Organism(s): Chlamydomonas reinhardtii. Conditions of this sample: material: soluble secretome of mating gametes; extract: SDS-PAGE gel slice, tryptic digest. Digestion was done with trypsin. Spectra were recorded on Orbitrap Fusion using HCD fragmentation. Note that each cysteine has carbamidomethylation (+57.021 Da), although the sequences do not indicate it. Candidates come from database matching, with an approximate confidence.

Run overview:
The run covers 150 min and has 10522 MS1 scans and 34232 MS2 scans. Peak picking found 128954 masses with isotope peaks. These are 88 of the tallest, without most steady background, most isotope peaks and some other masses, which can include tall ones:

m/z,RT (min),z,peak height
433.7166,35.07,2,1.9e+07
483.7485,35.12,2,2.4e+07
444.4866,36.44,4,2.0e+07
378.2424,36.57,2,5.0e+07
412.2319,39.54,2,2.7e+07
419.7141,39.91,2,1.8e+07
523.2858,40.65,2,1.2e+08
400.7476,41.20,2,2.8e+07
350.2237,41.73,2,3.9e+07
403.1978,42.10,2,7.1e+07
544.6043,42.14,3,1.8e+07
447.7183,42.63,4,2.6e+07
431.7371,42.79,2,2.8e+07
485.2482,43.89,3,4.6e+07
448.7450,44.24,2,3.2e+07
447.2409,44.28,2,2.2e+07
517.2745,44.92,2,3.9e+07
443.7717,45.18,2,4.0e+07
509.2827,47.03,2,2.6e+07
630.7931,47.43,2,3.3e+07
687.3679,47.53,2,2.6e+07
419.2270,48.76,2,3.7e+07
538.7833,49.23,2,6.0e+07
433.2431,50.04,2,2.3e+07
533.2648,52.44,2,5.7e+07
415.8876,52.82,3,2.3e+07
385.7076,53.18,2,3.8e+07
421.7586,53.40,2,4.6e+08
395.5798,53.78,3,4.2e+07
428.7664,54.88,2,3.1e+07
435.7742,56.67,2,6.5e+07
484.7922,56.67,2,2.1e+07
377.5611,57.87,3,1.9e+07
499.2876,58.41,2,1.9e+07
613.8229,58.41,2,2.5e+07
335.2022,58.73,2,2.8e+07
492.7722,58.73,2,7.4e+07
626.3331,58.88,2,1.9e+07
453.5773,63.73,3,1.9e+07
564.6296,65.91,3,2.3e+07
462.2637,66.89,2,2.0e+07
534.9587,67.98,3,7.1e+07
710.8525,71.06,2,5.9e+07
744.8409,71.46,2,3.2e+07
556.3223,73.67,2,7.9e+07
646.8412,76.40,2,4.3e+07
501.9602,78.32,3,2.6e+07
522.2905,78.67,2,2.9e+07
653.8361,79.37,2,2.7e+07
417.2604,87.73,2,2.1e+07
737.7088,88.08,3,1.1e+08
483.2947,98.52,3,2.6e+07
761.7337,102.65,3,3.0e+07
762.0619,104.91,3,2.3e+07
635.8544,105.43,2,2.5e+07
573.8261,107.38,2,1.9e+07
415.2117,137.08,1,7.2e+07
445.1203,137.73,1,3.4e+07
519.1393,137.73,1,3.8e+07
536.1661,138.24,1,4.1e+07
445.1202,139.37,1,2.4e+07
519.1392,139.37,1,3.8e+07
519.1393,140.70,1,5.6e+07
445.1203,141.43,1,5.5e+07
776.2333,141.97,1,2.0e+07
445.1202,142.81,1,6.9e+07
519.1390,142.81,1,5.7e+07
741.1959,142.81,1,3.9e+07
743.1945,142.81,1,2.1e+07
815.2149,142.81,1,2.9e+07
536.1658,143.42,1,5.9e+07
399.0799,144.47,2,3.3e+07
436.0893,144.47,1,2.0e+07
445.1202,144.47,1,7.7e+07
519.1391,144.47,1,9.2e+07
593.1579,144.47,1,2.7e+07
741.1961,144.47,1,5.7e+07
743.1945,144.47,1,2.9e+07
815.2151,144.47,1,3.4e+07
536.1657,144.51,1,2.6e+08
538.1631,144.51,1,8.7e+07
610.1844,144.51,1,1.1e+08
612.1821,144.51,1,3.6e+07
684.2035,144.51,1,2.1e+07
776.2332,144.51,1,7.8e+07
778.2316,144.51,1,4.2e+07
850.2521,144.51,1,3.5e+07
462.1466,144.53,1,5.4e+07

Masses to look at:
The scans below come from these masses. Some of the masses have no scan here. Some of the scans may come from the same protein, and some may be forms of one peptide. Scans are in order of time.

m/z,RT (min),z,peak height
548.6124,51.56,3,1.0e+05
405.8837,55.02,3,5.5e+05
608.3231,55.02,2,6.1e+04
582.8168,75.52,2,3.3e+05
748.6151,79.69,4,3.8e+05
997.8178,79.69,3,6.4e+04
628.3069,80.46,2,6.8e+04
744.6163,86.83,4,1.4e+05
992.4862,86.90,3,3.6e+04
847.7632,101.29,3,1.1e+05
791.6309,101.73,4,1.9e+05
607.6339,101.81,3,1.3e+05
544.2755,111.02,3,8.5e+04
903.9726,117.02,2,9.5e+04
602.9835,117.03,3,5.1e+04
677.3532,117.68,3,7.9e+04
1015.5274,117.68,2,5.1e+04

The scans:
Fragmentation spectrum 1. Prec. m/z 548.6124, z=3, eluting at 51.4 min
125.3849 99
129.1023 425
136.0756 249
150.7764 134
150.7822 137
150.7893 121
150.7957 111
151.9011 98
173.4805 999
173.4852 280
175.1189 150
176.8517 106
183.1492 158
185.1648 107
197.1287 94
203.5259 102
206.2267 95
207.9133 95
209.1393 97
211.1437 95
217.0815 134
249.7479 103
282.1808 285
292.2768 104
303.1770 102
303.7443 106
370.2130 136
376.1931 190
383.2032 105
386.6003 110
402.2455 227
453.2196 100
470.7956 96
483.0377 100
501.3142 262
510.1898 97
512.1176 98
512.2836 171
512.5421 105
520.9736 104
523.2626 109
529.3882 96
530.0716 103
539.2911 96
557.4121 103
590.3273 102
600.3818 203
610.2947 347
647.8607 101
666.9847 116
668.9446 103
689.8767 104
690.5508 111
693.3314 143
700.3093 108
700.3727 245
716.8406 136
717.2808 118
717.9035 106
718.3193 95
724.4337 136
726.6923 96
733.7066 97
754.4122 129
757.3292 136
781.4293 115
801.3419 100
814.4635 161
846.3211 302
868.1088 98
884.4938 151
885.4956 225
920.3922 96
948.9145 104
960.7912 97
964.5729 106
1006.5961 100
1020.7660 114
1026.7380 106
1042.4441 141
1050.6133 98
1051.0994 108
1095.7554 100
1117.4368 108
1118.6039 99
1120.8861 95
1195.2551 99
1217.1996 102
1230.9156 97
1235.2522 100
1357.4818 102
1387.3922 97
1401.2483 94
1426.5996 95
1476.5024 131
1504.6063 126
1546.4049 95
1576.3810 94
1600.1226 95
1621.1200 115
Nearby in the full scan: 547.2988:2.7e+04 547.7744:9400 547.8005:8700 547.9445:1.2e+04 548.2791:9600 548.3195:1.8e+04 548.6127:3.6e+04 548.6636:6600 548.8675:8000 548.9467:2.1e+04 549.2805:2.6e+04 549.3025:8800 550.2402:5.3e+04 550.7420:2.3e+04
Candidate: VLKPGGTAYM(ox)SFSNR (high)
Fragment ions: 175.1189 = y1; 376.1931 = y3; 523.2626 = y4; 610.2947 = y5; 757.3292 = y6; 920.3922 = y7; 724.4337 = b8; 693.3314 = y6-64; 211.1437 = b4-17^2; 185.1648 = a2; 136.0756 = imm(Y)

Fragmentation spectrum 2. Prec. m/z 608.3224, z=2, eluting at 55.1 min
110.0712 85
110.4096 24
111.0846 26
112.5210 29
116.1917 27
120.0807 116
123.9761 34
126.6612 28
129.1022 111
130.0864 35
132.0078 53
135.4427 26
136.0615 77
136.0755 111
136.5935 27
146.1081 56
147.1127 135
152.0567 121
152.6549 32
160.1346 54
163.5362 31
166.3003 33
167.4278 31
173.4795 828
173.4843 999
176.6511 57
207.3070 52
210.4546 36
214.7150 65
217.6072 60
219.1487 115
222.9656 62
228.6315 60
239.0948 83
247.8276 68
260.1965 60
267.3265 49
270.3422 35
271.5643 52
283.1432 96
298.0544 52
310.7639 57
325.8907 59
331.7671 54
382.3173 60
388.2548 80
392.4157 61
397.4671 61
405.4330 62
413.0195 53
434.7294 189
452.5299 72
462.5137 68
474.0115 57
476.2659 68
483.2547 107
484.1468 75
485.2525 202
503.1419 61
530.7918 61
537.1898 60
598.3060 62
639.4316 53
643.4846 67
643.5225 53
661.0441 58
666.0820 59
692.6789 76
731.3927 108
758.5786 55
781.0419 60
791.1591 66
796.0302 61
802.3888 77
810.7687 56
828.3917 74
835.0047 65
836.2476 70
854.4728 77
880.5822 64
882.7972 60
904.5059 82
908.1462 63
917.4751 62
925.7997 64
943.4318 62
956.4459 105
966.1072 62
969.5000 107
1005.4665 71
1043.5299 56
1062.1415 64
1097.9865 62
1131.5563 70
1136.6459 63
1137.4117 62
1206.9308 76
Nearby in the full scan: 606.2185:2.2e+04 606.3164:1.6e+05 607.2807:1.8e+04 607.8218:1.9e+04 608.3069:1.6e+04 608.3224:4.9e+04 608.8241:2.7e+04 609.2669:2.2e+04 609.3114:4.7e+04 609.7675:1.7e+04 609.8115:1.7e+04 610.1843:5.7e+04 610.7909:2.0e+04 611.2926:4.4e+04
Candidate: FVTHIDDGAIK (very high)
Fragment ions: 147.1127 = y1; 260.1965 = y2; 388.2548 = y4; 731.3927 = y7; 434.7294 = y8^2; 969.5000 = y9; 485.2525 = b4; 828.3917 = b7; 956.4459 = b9; 129.1022 = y1-18; 130.0864 = y1-17; 219.1487 = a2; 110.0712 = imm(H); 120.0807 = imm(F)

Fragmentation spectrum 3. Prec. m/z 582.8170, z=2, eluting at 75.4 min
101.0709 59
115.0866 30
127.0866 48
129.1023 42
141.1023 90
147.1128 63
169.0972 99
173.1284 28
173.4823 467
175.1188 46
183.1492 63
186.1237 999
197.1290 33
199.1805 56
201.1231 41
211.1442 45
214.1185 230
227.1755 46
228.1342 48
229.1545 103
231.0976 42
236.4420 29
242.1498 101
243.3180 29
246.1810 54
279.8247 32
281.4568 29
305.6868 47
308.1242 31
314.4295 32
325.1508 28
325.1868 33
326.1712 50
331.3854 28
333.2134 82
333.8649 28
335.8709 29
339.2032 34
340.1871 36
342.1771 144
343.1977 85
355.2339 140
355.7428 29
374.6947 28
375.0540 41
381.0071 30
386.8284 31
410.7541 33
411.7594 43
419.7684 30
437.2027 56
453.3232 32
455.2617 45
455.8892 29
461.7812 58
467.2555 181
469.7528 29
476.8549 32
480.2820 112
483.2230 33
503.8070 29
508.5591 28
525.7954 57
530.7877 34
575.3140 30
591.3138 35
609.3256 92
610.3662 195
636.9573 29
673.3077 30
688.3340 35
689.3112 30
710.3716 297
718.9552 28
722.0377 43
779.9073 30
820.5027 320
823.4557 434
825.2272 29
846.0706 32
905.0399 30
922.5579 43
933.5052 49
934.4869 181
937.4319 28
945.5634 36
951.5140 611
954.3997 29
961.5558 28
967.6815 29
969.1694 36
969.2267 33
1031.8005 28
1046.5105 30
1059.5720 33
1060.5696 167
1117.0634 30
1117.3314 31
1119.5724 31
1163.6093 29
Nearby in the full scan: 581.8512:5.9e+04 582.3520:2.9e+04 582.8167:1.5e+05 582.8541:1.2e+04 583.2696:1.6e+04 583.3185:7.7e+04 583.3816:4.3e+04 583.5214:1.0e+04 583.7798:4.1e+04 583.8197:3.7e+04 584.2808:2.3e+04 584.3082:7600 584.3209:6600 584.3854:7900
Candidate: NVQLTEFSVK (very high)
Fragment ions: 147.1128 = y1; 246.1810 = y2; 333.2134 = y3; 480.2820 = y4; 609.3256 = y5; 710.3716 = y6; 823.4557 = y7; 951.5140 = y8; 525.7954 = y9^2; 214.1185 = b2; 342.1771 = b3; 455.2617 = b4; 129.1023 = y1-18; 229.1545 = y2-17; 591.3138 = y5-18; 933.5052 = y8-18; 934.4869 = y8-17; 467.2555 = y8-18^2; 325.1508 = b3-17; 186.1237 = a2; 228.1342 = internal-VQ; 231.0976 = internal-TE; 101.0709 = imm(Q)
Probably mixed in: AAVTPLPGLPAR, 2+, precursor 581.85. Ions: 175.1188 = y1; 242.1498 = b3; 343.1977 = b4; 610.3662 = y6; 820.5027 = y8

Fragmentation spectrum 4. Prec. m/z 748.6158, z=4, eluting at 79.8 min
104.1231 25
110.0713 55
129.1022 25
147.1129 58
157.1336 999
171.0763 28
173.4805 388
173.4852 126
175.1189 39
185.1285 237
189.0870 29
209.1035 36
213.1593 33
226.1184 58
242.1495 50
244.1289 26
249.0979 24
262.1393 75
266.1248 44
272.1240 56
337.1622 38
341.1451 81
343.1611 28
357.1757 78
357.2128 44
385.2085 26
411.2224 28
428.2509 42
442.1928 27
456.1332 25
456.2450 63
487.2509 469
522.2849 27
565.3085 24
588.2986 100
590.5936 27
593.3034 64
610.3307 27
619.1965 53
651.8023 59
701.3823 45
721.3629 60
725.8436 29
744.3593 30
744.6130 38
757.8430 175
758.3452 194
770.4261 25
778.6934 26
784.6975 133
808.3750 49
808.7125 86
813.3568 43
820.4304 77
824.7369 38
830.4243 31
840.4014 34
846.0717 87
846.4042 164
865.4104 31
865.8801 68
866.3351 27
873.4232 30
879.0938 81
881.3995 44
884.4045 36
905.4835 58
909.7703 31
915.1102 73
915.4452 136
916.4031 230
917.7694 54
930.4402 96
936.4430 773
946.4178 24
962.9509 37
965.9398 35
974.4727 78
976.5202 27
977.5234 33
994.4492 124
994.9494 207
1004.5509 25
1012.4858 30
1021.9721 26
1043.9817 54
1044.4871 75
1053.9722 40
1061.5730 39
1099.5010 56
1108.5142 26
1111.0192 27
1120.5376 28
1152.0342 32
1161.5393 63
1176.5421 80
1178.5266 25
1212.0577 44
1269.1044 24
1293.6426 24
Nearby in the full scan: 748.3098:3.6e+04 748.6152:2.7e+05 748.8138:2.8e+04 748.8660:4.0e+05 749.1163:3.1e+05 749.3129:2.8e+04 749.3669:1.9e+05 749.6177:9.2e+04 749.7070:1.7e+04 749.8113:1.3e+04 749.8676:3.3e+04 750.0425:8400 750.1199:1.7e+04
Candidate: ALGDVLAHQVGVTSEPDHSTM(ox)ELTPQDK (very high)
Fragment ions: 147.1129 = y1; 262.1393 = y2; 487.2509 = y4; 244.1289 = y4^2; 588.2986 = y5; 701.3823 = y6; 830.4243 = y7; 651.8023 = y11^2; 757.8430 = y13^2; 865.8801 = y15^2; 916.4031 = y16^2; 965.9398 = y17^2; 994.4492 = y18^2; 1043.9817 = y19^2; 1176.5421 = y21^2; 784.6975 = y21^3; 1212.0577 = y22^2; 808.3750 = y22^3; 846.0717 = y23^3; 879.0938 = y24^3; 936.4430 = y26^3; 185.1285 = b2; 242.1495 = b3; 357.1757 = b4; 456.2450 = b5; 905.4835 = b9; 1004.5509 = b10; 1061.5730 = b11; 129.1022 = y1-18; 725.8436 = y13-64^2; 813.3568 = y14-18^2; 884.4045 = y16-64^2; 1099.5010 = y20-17^2; 522.2849 = b11-18^2; 157.1336 = a2; 428.2509 = a5; 744.3593 = precursor-17^4; 171.0763 = internal-TS-18; 189.0870 = internal-TS; 209.1035 = internal-AH; 213.1593 = internal-VL; 226.1184 = internal-PQ; 266.1248 = internal-HQ; 272.1240 = internal-GDV; 337.1622 = internal-AHQ; 341.1451 = internal-PQD; 357.2128 = internal-VGVT; 385.2085 = internal-LGDV; 442.1928 = internal-TPQD; 110.0713 = imm(H); 744.6130 = precursor-17^4 13C; 758.3452 = y13^2 13C; 808.7125 = y22^3 13C; 846.4042 = y23^3 13C; 994.9494 = y18^2 13C; 1044.4871 = y19^2 13C

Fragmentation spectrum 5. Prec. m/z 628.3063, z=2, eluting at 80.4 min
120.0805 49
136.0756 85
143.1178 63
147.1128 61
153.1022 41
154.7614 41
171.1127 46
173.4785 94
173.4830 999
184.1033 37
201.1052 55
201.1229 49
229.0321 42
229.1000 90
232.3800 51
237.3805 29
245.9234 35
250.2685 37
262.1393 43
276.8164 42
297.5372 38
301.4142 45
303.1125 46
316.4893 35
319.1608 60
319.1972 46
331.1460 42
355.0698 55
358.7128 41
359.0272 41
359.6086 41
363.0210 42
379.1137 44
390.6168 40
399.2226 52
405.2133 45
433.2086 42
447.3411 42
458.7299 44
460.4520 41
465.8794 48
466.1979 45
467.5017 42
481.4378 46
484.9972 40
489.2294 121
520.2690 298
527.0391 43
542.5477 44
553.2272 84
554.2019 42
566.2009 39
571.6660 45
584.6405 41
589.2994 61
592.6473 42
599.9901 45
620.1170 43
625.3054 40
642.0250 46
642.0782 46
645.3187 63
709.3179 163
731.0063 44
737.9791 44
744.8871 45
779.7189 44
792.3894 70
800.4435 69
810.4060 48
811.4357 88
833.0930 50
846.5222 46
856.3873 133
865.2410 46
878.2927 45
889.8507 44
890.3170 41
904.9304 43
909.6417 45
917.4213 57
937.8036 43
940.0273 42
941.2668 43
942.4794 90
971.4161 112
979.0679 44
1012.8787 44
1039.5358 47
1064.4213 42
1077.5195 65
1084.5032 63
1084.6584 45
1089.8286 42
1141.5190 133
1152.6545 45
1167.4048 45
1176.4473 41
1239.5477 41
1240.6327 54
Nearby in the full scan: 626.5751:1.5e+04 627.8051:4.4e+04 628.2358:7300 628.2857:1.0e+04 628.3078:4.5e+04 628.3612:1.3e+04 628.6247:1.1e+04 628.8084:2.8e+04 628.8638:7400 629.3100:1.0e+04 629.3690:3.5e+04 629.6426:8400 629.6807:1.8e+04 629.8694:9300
Candidate: IGLDFGVSM(ox)GDK via the M+1 peak (high)
Fragment ions: 147.1128 = y1; 262.1393 = y2; 319.1608 = y3; 466.1979 = y4; 553.2272 = y5; 709.3179 = y7; 856.3873 = y8; 971.4161 = y9; 1084.5032 = y10; 1141.5190 = y11; 171.1127 = b2; 399.2226 = b4; 489.2294 = y5-64; 645.3187 = y7-64; 792.3894 = y8-64; 1077.5195 = y11-64; 153.1022 = b2-18; 143.1178 = a2; 120.0805 = imm(F)

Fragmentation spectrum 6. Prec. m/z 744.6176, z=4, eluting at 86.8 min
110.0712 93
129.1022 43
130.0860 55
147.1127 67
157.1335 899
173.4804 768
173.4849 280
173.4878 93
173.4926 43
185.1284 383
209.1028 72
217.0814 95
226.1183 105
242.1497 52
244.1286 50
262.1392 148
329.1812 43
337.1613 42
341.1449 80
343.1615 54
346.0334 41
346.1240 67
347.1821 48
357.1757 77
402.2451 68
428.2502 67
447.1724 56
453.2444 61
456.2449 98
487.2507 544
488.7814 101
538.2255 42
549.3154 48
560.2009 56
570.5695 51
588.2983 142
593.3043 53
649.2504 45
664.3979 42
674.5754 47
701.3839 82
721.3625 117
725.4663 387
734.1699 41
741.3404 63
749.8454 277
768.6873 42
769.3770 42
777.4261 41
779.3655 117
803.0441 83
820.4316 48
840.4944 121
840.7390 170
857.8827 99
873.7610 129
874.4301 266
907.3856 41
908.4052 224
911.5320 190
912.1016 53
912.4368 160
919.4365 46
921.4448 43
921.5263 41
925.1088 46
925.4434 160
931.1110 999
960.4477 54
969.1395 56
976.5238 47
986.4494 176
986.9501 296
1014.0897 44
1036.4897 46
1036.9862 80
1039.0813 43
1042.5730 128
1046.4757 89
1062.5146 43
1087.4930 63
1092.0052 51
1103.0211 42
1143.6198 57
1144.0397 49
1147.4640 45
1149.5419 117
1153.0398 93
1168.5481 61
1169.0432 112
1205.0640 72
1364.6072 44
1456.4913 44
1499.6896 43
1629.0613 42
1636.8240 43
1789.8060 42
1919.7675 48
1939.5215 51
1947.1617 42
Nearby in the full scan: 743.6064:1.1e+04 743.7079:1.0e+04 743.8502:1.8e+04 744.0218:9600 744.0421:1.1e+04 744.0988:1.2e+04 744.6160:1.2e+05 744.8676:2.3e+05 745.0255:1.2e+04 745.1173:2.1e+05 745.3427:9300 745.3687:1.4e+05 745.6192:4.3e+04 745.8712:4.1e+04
Against scan 4, this peptide measures about 15.99 Da lighter. Recurring here: that scan's b4, b5, y1, y2, y4, y4^2, y5 and y6. Shifted by that mass, divided by the ion's charge: scan 4's y13^2 to 749.8454, y15^2 to 857.8827, y16^2 to 908.4052, y18^2 to 986.4494, y21^2 to 1168.5481.
Candidate: ALGDVLAHQVGVTSEPDHSTMELTPQDK (very high)
Fragment ions: 147.1127 = y1; 262.1392 = y2; 487.2507 = y4; 244.1286 = y4^2; 588.2983 = y5; 701.3839 = y6; 1062.5146 = y9; 1149.5419 = y10; 749.8454 = y13^2; 857.8827 = y15^2; 908.4052 = y16^2; 986.4494 = y18^2; 1168.5481 = y21^2; 779.3655 = y21^3; 803.0441 = y22^3; 840.7390 = y23^3; 873.7610 = y24^3; 912.1016 = y25^3; 931.1110 = y26^3; 185.1284 = b2; 242.1497 = b3; 357.1757 = b4; 456.2449 = b5; 777.4261 = b8; 453.2444 = b9^2; 129.1022 = y1-18; 130.0860 = y1-17; 1143.6198 = b12-17; 157.1335 = a2; 329.1812 = a4; 428.2502 = a5; 209.1028 = internal-AH; 217.0814 = internal-SE; 226.1183 = internal-PQ; 337.1613 = internal-AHQ; 341.1449 = internal-PQD; 538.2255 = internal-PDHST; 110.0712 = imm(H); 912.4368 = y25^3 13C; 986.9501 = y18^2 13C; 1169.0432 = y21^2 13C

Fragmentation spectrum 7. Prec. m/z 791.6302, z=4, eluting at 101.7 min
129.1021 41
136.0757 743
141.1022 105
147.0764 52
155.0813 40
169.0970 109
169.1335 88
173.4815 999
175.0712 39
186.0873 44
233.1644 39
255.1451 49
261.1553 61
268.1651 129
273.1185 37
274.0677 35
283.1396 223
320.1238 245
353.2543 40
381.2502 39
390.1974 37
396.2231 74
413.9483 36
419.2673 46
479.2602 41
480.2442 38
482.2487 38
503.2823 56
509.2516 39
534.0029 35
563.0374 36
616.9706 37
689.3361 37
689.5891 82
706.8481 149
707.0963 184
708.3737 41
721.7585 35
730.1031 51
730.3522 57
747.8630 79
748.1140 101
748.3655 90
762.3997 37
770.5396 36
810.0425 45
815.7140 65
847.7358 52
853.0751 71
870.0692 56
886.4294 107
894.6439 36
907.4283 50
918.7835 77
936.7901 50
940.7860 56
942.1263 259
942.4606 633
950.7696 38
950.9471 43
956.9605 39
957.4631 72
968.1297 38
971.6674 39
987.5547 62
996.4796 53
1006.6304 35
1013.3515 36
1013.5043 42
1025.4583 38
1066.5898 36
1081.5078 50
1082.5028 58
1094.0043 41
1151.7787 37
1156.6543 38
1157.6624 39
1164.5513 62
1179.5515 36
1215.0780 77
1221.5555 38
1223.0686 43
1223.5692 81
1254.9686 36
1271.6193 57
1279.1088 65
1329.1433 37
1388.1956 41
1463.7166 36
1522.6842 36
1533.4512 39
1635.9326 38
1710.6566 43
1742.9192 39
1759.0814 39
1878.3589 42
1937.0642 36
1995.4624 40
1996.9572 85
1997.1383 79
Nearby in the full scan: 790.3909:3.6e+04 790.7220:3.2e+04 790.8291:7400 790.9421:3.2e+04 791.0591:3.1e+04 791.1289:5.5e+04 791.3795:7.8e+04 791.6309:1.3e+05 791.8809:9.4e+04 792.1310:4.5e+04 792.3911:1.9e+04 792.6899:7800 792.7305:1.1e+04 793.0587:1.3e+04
Candidate: unassigned

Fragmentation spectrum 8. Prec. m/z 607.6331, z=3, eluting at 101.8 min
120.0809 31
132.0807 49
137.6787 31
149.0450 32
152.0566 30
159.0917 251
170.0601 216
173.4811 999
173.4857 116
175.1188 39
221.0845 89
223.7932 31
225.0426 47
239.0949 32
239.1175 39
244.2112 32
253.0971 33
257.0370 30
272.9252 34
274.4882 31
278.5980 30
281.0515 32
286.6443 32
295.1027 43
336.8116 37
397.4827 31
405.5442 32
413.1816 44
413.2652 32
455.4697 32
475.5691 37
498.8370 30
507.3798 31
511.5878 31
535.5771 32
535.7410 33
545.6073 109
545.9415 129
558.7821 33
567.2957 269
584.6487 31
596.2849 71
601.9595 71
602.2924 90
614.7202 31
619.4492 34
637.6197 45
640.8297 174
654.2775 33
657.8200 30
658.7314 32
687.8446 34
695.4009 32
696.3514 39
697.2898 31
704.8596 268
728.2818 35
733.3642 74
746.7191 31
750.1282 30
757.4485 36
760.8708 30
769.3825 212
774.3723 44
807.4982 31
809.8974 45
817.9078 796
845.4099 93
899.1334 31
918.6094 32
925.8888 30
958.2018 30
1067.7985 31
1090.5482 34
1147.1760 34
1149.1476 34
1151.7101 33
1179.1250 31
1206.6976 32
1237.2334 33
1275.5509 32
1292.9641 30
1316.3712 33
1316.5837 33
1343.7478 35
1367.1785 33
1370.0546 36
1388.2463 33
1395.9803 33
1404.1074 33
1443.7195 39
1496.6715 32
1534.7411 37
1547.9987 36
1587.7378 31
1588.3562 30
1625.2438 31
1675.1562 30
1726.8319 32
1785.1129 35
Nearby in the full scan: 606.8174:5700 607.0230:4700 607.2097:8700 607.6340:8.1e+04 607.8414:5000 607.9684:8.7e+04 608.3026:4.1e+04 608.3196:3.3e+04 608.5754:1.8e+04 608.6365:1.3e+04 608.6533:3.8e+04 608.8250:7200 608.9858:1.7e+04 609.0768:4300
Candidate: WPEQFPFRPENFAR (very high)
Fragment ions: 175.1188 = y1; 733.3642 = y6; 567.2957 = y9^2; 640.8297 = y10^2; 704.8596 = y11^2; 769.3825 = y12^2; 817.9078 = y13^2; 545.6073 = y13^3; 413.1816 = b3; 657.8200 = b10^2; 558.7821 = y9-17^2; 696.3514 = y11-17^2; 760.8708 = y12-17^2; 601.9595 = precursor-17^3; 120.0809 = imm(F); 159.0917 = imm(W); 545.9415 = y13^3 13C; 602.2924 = precursor-17^3 13C

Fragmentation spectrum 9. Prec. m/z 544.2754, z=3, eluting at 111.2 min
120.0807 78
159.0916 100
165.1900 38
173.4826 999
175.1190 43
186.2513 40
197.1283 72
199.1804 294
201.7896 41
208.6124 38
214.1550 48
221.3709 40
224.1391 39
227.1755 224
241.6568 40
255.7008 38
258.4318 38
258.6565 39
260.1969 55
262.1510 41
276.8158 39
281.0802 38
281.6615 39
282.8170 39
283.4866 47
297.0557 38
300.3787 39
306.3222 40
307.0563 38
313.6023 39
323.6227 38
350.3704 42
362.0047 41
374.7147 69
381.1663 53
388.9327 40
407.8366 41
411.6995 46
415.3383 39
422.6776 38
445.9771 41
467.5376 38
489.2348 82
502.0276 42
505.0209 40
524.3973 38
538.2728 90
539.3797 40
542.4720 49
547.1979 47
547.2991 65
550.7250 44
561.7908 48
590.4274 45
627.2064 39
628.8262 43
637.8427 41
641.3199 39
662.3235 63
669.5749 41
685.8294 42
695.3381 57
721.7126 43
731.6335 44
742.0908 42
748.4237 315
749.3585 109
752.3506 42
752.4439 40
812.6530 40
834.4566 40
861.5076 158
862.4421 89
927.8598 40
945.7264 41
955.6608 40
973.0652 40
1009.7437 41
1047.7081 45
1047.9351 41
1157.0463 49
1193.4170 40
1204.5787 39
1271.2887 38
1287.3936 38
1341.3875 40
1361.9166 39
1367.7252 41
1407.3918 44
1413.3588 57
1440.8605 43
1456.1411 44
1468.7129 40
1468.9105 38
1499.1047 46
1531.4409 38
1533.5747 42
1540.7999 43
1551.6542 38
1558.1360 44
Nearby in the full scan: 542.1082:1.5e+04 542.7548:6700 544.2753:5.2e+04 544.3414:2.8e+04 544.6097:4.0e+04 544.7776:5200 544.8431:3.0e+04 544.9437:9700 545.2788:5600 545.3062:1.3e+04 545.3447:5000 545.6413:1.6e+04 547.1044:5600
Candidate: QLFGHWLSDWVSR (high)
Fragment ions: 175.1190 = y1; 262.1510 = y2; 547.2991 = y4; 662.3235 = y5; 749.3585 = y6; 862.4421 = y7; 695.3381 = y11^2; 224.1391 = b2-18; 752.3506 = b6-17; 214.1550 = a2; 538.2728 = precursor-18^3; 120.0807 = imm(F); 159.0916 = imm(W)

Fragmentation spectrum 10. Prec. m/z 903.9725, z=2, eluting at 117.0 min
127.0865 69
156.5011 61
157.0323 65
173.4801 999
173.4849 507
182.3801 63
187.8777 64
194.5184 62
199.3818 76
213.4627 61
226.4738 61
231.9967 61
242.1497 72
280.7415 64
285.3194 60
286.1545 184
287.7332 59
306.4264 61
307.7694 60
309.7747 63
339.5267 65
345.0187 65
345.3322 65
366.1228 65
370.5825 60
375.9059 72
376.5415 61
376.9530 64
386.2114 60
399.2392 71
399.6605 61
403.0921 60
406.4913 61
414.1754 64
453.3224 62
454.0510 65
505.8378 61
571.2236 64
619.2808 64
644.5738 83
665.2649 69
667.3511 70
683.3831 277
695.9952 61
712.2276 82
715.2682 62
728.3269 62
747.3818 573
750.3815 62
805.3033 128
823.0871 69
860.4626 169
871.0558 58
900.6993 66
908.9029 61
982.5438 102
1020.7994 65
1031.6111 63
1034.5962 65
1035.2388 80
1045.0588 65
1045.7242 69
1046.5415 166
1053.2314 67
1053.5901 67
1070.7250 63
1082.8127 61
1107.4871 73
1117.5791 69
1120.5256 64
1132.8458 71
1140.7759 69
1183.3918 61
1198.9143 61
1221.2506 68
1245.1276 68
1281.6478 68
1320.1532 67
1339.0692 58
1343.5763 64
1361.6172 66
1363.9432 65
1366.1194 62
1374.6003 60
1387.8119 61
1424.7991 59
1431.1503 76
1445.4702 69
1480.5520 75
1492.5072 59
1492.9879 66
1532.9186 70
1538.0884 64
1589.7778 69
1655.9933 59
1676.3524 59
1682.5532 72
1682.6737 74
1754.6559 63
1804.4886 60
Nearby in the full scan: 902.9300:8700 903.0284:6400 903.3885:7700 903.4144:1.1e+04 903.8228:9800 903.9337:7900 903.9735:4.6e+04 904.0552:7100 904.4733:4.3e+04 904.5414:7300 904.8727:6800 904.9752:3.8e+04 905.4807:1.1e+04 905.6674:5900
Candidate: VWLQYAWIPGLAM(ox)SR (high)
Fragment ions: 747.3818 = y7; 860.4626 = y8; 1046.5415 = y9; 1117.5791 = y10; 286.1545 = b2; 399.2392 = b3; 683.3831 = y7-64; 982.5438 = y9-64

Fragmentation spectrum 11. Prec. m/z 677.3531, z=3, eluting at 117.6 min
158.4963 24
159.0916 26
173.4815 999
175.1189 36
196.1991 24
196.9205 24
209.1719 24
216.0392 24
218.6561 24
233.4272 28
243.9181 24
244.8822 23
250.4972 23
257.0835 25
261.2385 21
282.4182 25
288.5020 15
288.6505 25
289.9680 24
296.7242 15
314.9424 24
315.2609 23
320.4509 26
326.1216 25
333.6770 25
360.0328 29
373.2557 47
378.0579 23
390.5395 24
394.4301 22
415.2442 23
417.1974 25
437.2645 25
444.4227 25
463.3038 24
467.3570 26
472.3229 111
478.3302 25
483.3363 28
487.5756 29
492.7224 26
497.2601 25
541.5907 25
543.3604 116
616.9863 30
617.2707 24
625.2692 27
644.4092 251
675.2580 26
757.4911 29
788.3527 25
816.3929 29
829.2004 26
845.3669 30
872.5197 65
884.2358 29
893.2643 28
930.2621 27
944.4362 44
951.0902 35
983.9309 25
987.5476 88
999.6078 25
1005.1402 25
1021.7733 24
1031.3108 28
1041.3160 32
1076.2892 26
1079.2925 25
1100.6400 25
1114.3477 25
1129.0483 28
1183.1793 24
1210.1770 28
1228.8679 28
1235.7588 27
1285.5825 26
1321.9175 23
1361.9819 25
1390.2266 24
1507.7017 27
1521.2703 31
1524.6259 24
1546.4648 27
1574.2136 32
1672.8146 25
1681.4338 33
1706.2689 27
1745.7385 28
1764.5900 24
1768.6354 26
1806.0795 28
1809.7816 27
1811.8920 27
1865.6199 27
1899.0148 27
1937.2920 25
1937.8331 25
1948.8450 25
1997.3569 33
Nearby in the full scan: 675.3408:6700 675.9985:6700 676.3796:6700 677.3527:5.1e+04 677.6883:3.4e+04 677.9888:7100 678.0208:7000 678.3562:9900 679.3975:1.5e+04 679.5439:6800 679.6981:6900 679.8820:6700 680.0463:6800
Candidate: WLTEEEGVVDDITAVVVR (very high)
Fragment ions: 175.1189 = y1; 373.2557 = y3; 472.3229 = y4; 543.3604 = y5; 644.4092 = y6; 757.4911 = y7; 872.5197 = y8; 987.5476 = y9; 788.3527 = b6; 845.3669 = b7; 944.4362 = b8; 159.0916 = imm(W)

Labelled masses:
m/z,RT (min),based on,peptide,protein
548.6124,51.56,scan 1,VLKPGGTAYM(ox)SFSNR,Methyltransferase type 11 domain-containing protein (A0A2K3DPB0)
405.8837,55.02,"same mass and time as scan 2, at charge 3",FVTHIDDGAIK,Methyltransferase type 11 domain-containing protein (A0A2K3DPB0)
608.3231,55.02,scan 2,FVTHIDDGAIK,Methyltransferase type 11 domain-containing protein (A0A2K3DPB0)
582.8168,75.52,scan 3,NVQLTEFSVK,Methyltransferase type 11 domain-containing protein (A0A2K3DPB0)
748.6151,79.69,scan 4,ALGDVLAHQVGVTSEPDHSTM(ox)ELTPQDK,PPM-type phosphatase domain-containing protein (A8HQG8)
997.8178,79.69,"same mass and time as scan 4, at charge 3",ALGDVLAHQVGVTSEPDHSTM(ox)ELTPQDK,PPM-type phosphatase domain-containing protein (A8HQG8)
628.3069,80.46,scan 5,IGLDFGVSM(ox)GDK via the M+1 peak,Ysc84 actin-binding domain-containing protein (A0A2K3DW14)
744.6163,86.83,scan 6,ALGDVLAHQVGVTSEPDHSTMELTPQDK,PPM-type phosphatase domain-containing protein (A8HQG8)
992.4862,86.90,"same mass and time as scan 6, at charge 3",ALGDVLAHQVGVTSEPDHSTMELTPQDK,PPM-type phosphatase domain-containing protein (A8HQG8)
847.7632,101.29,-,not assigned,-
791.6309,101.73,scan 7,not assigned,-
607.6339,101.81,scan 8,WPEQFPFRPENFAR,Methyltransferase type 11 domain-containing protein (A0A2K3DPB0)
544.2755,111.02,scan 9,QLFGHWLSDWVSR,Uncharacterized protein (A0A2K3DG74)
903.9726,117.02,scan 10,VWLQYAWIPGLAM(ox)SR,PPM-type phosphatase domain-containing protein (A8HQG8)
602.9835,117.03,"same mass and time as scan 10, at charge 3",VWLQYAWIPGLAM(ox)SR,PPM-type phosphatase domain-containing protein (A8HQG8)
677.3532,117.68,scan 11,WLTEEEGVVDDITAVVVR,PPM-type phosphatase domain-containing protein (A8HQG8)
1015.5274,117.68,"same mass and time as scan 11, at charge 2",WLTEEEGVVDDITAVVVR,PPM-type phosphatase domain-containing protein (A8HQG8)

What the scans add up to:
- Scans 1, 2, 3 and 8: 4 peptides of Methyltransferase type 11 domain-containing protein (CHLRE_06g278236v5, A0A2K3DPB0). These scans cover residues 49-62, 77-87, 140-149 and 189-203 of its 266 residues.
- Scans 4, 6, 10 and 11: 3 peptides of PPM-type phosphatase domain-containing protein (CHLRE_01g030200v5, A8HQG8). These scans cover residues 318-360 and 403-420 of its 424 residues.